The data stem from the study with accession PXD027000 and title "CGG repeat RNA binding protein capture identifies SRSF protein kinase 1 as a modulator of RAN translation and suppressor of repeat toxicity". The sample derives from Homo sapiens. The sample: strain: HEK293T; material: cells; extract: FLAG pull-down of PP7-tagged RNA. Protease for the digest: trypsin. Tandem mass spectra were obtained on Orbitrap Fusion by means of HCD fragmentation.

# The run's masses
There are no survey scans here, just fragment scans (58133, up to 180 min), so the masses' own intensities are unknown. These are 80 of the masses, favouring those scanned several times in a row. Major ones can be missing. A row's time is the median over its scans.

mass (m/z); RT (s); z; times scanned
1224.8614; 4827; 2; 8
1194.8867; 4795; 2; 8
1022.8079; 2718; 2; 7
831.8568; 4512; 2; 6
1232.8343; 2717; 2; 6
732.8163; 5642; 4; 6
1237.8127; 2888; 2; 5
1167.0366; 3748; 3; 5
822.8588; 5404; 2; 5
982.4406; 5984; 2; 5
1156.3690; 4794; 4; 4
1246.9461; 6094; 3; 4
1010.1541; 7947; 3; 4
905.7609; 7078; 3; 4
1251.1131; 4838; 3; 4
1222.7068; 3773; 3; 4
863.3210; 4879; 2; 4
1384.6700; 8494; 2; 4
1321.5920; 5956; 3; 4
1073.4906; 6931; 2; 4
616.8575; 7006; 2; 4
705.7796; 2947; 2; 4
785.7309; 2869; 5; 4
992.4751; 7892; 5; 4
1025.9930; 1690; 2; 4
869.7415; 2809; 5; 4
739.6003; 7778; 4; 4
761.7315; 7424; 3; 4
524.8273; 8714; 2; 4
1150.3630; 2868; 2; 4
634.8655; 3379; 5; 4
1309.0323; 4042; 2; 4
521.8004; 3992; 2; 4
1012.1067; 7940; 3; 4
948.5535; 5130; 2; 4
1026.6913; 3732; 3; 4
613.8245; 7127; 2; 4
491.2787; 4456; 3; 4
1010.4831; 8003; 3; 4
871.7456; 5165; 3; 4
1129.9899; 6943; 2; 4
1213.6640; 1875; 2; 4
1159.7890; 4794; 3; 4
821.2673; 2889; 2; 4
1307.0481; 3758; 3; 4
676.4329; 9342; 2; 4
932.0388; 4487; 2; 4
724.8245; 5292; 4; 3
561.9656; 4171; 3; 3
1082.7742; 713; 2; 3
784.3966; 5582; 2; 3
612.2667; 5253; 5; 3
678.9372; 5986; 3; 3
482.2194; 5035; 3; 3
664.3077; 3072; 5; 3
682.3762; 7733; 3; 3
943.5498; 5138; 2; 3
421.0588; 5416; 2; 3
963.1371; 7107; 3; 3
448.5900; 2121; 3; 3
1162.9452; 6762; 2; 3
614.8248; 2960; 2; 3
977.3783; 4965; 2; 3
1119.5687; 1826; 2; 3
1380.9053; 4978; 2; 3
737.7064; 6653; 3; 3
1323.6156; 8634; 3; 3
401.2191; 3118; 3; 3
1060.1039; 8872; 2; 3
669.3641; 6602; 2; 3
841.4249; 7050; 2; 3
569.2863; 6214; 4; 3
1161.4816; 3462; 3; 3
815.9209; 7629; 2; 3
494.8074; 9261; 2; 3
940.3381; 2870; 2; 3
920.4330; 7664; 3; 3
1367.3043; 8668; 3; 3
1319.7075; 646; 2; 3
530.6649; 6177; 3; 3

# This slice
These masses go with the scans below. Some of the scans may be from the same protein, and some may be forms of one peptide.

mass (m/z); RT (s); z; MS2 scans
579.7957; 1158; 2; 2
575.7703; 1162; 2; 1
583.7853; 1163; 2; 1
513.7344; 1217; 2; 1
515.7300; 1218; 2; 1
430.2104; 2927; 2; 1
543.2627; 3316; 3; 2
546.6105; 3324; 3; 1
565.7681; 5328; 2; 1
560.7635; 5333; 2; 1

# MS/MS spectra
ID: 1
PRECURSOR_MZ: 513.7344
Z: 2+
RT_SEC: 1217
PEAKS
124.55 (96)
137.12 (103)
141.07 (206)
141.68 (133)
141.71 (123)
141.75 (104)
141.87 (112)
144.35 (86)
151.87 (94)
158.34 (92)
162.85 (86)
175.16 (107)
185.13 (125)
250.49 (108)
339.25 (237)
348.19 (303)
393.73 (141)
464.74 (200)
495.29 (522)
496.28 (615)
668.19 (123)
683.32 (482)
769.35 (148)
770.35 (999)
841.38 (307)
ID: GGAASGSDSADK(+4.03)
Confidence: 0.75
Alternatives: none in contention
Interpreted peaks: 770.35 (y8), 683.32 (y7), 841.38 (y9)

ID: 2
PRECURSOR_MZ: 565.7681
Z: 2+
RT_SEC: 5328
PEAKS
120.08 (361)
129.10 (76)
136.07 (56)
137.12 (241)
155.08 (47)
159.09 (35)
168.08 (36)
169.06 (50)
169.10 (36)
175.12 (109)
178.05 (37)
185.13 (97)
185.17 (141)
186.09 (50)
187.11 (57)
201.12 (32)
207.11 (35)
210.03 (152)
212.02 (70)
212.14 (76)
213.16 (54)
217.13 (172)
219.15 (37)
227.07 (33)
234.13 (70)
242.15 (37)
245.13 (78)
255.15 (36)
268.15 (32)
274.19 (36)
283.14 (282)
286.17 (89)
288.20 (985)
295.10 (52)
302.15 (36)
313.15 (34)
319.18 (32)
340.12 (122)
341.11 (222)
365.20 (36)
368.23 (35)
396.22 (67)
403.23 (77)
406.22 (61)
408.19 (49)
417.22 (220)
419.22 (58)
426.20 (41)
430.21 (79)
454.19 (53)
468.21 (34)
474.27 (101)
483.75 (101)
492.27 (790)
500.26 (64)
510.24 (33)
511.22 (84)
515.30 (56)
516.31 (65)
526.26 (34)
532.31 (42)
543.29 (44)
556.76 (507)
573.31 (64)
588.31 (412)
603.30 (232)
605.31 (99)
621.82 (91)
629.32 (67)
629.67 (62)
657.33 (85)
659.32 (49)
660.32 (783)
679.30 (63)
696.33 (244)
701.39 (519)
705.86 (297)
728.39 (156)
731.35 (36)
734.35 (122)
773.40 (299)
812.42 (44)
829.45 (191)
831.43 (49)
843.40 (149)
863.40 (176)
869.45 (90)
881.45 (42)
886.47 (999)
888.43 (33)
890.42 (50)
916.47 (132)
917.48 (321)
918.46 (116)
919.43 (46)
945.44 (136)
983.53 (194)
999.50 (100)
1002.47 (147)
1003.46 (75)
ID: QGGDLGWMTR(+10.01)
Confidence: 0.99
Alternatives: none in contention
Interpreted peaks: 660.32 (y5), 556.76 (prec-H2O 2+), 773.40 (y6), 603.30 (y4), 341.11 (b4-NH3), 417.22 (y3), 1002.47 (y9), 945.44 (y8), 185.13 (y1), 286.17 (y2), 511.22 (b6-NH3), 454.19 (b5-NH3), 186.09 (b2), 169.06 (b2-NH3), 168.08 (b2-H2O), 159.09 (immonium W), 888.43 (y7)

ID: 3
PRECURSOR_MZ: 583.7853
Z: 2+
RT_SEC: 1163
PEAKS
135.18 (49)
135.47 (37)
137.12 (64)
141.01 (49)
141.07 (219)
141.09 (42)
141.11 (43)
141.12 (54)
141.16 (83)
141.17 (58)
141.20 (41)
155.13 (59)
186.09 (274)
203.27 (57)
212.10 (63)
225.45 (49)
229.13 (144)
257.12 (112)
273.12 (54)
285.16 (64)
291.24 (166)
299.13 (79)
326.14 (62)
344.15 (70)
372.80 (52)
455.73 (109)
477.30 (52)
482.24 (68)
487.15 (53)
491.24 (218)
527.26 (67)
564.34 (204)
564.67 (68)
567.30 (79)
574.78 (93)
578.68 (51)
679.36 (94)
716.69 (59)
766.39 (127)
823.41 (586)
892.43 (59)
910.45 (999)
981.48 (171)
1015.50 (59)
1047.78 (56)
ID: GGAASGSDSADK(+8.01)K(+8.01)
Confidence: 0.99
Alternatives: none in contention
Interpreted peaks: 910.45 (y9), 823.41 (y8), 186.09 (b3), 491.24 (y10 2+), 564.34 (y5), 981.48 (y10), 291.24 (y2), 229.13 (a4), 766.39 (y7), 257.12 (b4), 455.73 (y9 2+), 679.36 (y6), 574.78 (prec-H2O 2+), 344.15 (b5), 482.24 (y10-H2O 2+), 137.12 (y1-H2O), 326.14 (b5-H2O), 892.43 (y9-H2O), 155.13 (y1), 477.30 (y4)

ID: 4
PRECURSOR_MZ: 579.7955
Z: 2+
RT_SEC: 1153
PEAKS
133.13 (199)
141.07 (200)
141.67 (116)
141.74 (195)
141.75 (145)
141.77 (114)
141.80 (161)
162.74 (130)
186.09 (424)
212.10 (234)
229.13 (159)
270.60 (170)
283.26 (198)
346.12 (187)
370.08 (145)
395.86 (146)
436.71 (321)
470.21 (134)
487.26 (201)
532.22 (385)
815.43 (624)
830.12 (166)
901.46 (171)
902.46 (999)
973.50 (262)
Compared with scan 3, this peptide measures about 7.98 Da lighter. Shared peaks include scan 3's b3. Shifted by that mass, divided by the ion's charge: that scan's y2 to 283.26, y8 to 815.43, y9 to 902.46, y10 to 973.50, y10 2+ to 487.26.
ID: GGAASGSDSADK(+4.03)K(+4.03)
Confidence: 0.85
Alternatives: none in contention
Interpreted peaks: 902.46 (y9), 815.43 (y8), 186.09 (b3), 973.50 (y10), 487.26 (y10 2+), 133.13 (y1-H2O), 283.26 (y2)

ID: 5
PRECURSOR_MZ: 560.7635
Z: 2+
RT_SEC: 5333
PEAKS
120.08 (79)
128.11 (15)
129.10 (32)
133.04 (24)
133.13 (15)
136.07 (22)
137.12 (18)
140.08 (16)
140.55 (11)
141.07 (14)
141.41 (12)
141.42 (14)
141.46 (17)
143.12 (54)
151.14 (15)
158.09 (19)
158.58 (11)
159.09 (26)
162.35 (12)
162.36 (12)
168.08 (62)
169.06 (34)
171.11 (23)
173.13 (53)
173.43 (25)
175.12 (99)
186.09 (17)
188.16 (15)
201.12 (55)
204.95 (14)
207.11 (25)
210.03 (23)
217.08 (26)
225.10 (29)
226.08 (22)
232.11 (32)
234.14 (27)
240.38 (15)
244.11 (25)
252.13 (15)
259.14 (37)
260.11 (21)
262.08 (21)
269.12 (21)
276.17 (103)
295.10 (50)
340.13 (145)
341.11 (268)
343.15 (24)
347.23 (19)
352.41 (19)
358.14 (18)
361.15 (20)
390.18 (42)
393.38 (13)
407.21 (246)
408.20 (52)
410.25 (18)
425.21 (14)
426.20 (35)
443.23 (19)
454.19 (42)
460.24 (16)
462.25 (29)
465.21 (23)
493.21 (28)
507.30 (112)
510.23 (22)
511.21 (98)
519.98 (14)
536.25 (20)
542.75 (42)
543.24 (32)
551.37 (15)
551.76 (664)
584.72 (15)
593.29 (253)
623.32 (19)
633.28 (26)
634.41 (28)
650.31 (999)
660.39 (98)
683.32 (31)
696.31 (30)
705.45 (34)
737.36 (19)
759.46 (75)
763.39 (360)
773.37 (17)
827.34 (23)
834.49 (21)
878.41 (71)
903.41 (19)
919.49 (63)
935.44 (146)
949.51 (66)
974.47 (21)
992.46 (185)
Relative to scan 2, the neutral mass is about 10.01 Da lighter. Shared peaks include that scan's b2. Shifted by that mass: that scan's y1 to 175.12, y2 to 276.17, y3 to 407.21, y4 to 593.29, y5 to 650.31.
ID: QGGDLGWMTR
Confidence: 0.99
Alternatives: none in contention
Interpreted peaks: 650.31 (y5), 551.76 (prec-H2O 2+), 763.39 (y6), 341.11 (b4-NH3), 593.29 (y4), 407.21 (y3), 992.46 (y9), 935.44 (y8), 340.13 (b4-H2O), 276.17 (y2), 175.12 (y1), 511.21 (b6-NH3), 878.41 (y7), 168.08 (b2-H2O), 143.12 (LG-CO internal), 454.19 (b5-NH3), 390.18 (y3-NH3), 259.14 (y2-NH3), 169.06 (b2-NH3), 696.31 (b7-H2O), 225.10 (b3-H2O), 159.09 (immonium W), 633.28 (y5-NH3), 244.11 (GW internal), 171.11 (LG internal), 510.23 (b6-H2O), 226.08 (b3-NH3), 158.09 (a2), 358.14 (b4), 186.09 (b2)

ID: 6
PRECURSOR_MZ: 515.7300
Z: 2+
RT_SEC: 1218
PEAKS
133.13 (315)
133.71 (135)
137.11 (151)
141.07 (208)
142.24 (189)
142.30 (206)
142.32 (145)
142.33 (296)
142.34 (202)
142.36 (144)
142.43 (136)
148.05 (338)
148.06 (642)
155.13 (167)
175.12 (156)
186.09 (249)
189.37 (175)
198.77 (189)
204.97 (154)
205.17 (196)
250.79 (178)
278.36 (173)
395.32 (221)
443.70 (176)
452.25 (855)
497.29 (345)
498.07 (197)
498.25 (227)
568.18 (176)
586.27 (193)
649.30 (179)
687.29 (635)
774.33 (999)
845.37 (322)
Relative to scan 3, this peptide measures about 136.11 Da lighter. The peaks in common include scan 3's b3 and y1. Moved by the same mass: scan 3's y8 to 687.29 (y7 here), y9 to 774.33 (y8 here), y10 to 845.37 (y9 here).
ID: GGAASGSDSADK(+8.01)
Confidence: 0.85
Alternatives: none in contention
Interpreted peaks: 774.33 (y8), 687.29 (y7), 845.37 (y9), 186.09 (b3), 155.13 (y1), 137.11 (y1-H2O)

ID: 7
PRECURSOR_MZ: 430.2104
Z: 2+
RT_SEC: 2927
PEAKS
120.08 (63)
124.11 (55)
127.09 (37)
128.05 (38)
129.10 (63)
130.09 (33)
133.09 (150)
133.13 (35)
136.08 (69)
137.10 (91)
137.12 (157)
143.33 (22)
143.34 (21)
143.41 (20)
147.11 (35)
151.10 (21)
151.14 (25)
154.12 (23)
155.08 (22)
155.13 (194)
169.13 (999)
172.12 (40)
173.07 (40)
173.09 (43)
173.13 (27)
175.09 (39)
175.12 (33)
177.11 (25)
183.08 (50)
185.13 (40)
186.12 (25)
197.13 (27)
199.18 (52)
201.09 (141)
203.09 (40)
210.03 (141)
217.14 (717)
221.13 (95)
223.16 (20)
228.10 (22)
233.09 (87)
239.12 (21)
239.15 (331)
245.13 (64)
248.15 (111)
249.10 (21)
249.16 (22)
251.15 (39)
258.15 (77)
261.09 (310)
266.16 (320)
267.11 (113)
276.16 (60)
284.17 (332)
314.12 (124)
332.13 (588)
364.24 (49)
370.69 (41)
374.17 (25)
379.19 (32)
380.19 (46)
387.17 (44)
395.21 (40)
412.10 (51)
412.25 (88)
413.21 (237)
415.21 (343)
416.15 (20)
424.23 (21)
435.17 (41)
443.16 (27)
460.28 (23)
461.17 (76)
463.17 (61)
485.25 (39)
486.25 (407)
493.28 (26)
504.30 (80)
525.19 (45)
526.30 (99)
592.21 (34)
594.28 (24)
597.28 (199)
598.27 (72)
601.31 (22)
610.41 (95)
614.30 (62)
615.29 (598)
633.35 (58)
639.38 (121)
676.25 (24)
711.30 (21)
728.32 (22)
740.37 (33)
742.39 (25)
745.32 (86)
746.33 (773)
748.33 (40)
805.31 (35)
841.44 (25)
ID: IMEAMEK(+8.01)
Confidence: 0.99
Alternatives: none in contention
Interpreted peaks: 746.33 (y6), 217.14 (a2), 615.29 (y5), 332.13 (MEA internal), 486.25 (y4), 415.21 (y3), 284.17 (y2), 266.16 (y2-H2O), 597.28 (y5-H2O), 155.13 (y1), 137.12 (y1-H2O), 314.12 (MEA-H2O internal), 461.17 (EAME internal), 245.13 (b2), 463.17 (MEAM internal), 374.17 (b3), 728.32 (y6-H2O)

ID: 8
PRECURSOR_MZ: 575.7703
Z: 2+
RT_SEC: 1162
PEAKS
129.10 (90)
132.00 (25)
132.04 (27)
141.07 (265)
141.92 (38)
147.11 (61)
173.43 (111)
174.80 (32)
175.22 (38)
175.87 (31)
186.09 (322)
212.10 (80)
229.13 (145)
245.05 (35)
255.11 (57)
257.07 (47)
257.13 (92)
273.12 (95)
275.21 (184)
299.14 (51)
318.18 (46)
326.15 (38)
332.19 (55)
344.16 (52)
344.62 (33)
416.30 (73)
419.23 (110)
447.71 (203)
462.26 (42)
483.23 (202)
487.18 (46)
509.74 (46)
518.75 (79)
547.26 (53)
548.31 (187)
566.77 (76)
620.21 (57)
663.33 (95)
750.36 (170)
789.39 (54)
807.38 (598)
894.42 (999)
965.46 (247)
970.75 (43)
Compared with scan 4, the neutral mass is about 8.05 Da lighter. The peaks in common include that scan's b3. Shifted by that mass, divided by the ion's charge: scan 4's y2 to 275.21, y8 to 807.38, y9 to 894.42, y10 to 965.46, y10 2+ to 483.23.
ID: GGAASGSDSADKK
Confidence: 0.99
Alternatives: none in contention
Interpreted peaks: 894.42 (y9), 807.38 (y8), 186.09 (b3), 965.46 (y10), 447.71 (y9 2+), 483.23 (y10 2+), 548.31 (y5), 275.21 (y2), 750.36 (y7), 229.13 (a4), 663.33 (y6), 257.13 (b4), 129.10 (y1-H2O), 518.75 (y11 2+), 566.77 (prec-H2O 2+), 147.11 (y1), 547.26 (y12 2+), 344.16 (b5), 509.74 (y11-H2O 2+), 326.15 (b5-H2O)

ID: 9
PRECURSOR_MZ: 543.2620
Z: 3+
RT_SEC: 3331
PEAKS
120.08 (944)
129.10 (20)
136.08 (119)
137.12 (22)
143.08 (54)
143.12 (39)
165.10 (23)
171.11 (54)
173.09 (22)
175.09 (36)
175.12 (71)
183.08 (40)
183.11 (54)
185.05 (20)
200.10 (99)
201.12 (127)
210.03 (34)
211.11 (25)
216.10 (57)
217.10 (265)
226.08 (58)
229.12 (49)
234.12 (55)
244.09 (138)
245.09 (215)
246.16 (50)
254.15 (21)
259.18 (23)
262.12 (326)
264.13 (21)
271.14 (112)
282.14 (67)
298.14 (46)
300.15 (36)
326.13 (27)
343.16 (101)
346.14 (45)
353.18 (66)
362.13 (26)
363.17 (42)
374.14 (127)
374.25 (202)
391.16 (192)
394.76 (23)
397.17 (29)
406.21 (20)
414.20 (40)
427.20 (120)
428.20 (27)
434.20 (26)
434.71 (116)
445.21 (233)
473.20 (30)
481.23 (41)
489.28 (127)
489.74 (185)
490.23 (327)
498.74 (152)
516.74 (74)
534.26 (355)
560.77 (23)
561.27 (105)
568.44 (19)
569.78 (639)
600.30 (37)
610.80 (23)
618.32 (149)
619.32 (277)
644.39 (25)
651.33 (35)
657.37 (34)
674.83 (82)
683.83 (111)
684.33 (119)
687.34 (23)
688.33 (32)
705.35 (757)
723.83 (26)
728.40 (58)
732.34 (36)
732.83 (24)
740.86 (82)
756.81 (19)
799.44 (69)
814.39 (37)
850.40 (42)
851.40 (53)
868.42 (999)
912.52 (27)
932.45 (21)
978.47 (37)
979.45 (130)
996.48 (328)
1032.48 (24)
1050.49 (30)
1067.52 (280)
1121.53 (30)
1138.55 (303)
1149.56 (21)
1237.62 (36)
ID: FNEVAAQYSEDKAR
Confidence: 0.99
Alternatives: none in contention
Interpreted peaks: 868.42 (y7), 120.08 (immonium F), 705.35 (y6), 569.78 (y10 2+), 534.26 (y9 2+), 996.48 (y8), 490.23 (b4), 262.12 (b2), 1138.55 (y10), 1067.52 (y9), 619.32 (y11 2+), 245.09 (b2-NH3), 374.25 (y3), 391.16 (b3), 489.74 (y8-H2O 2+), 498.74 (y8 2+), 618.32 (y5), 244.09 (NE internal), 979.45 (y8-NH3), 201.12 (EV-CO internal), 489.28 (y4), 374.14 (b3-NH3), 684.33 (y12 2+ 13C), 136.08 (immonium Y), 434.71 (y7 2+), 271.14 (AAQ internal), 683.83 (y12 2+), 561.27 (b5), 343.16 (NEV internal), 200.10 (AQ internal), 740.86 (y13 2+), 674.83 (y12-H2O 2+), 175.12 (y1), 282.14 (EVA-H2O internal), 353.18 (y6 2+), 226.08 (NE-H2O internal), 216.10 (NE-CO internal), 234.12 (a2), 143.08 (AA internal), 171.11 (VA internal), 851.40 (y7-NH3), 246.16 (y2), 229.12 (EV internal), 850.40 (y7-H2O), 363.17 (a3), 414.20 (NEVA internal), 143.12 (VA-CO internal), 814.39 (prec 2+), 600.30 (y5-H2O), 978.47 (y8-H2O), 1237.62 (y11), 300.15 (EVA internal), 732.34 (y13-NH3 2+), 688.33 (y6-NH3), 473.20 (b4-NH3), 1050.49 (y9-NH3), 1121.53 (y10-NH3), 434.20 (AAQY internal), 211.11 (EV-H2O internal), 610.80 (y11-NH3 2+), 560.77 (y10-H2O 2+), 687.34 (y6-H2O)

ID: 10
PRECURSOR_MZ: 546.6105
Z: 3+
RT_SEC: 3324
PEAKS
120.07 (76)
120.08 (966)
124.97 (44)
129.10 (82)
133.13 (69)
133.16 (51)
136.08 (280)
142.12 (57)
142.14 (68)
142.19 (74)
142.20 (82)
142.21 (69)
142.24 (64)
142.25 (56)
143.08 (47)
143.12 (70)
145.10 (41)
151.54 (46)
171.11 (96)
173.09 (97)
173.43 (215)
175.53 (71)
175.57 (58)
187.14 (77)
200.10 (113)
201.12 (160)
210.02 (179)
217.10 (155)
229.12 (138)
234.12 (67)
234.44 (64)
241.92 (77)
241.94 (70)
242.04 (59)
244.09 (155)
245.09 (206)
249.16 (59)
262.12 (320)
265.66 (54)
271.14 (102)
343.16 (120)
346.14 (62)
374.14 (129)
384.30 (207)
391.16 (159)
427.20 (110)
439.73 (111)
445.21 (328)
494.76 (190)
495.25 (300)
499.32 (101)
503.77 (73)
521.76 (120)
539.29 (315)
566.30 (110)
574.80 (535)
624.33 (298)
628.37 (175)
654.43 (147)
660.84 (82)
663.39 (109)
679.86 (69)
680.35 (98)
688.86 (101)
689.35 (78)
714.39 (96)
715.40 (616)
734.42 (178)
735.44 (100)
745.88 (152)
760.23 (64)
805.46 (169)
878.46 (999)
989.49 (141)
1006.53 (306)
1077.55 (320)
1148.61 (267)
Against scan 9, the neutral mass is about 10.05 Da heavier. Shared peaks include scan 9's b2 and b3. Moved by the same mass: that scan's y3 to 384.30, y4 to 499.32, y5 to 628.37, y6 to 715.40, y7 to 878.46.
ID: FNEVAAQYSEDK(+4.03)AR(+6.02)
Confidence: 0.99
Alternatives: none in contention
Interpreted peaks: 878.46 (y7), 120.08 (immonium F), 715.40 (y6), 574.80 (y10 2+), 262.12 (b2), 1077.55 (y9), 539.29 (y9 2+), 1006.53 (y8), 495.25 (y8-NH3 2+), 624.33 (y11 2+), 136.08 (immonium Y), 1148.61 (y10), 384.30 (y3), 245.09 (b2-NH3), 494.76 (y8-H2O 2+), 628.37 (y5), 201.12 (EV-CO internal), 391.16 (b3), 244.09 (NE internal), 745.88 (y13 2+), 989.49 (y8-NH3), 229.12 (EV internal), 374.14 (b3-NH3), 343.16 (NEV internal), 200.10 (AQ internal), 439.73 (y7 2+), 566.30 (y10-NH3 2+), 271.14 (AAQ internal), 499.32 (y4), 688.86 (y12 2+), 680.35 (y12-NH3 2+), 171.11 (VA internal), 503.77 (y8 2+), 143.12 (VA-CO internal), 679.86 (y12-H2O 2+), 234.12 (a2), 143.08 (AA internal)

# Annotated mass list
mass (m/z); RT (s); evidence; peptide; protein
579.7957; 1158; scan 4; GGAASGSDSADK(+4.03)K(+4.03); PIN4
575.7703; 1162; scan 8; GGAASGSDSADKK; PIN4
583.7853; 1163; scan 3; GGAASGSDSADK(+8.01)K(+8.01); PIN4
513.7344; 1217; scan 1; GGAASGSDSADK(+4.03) (uncertain); PIN4, if the peptide is right
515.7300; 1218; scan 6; GGAASGSDSADK(+8.01); PIN4
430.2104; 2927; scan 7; IMEAMEK(+8.01); PIN4
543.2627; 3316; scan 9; FNEVAAQYSEDKAR; PIN4
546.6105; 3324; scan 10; FNEVAAQYSEDK(+4.03)AR(+6.02); PIN4
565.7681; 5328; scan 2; QGGDLGWMTR(+10.01); PIN4
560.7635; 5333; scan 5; QGGDLGWMTR; PIN4

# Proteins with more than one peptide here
- Scans 2, 3, 4, 5, 6, 7, 8, 9 and 10: 5 peptides of Peptidyl-prolyl cis-trans isomerase NIMA-interacting 4 (PIN4, Q9Y237). These scans cover residues 15-27, 51-57 and 64-87 of its 131 residues. Scan 1 may belong here too.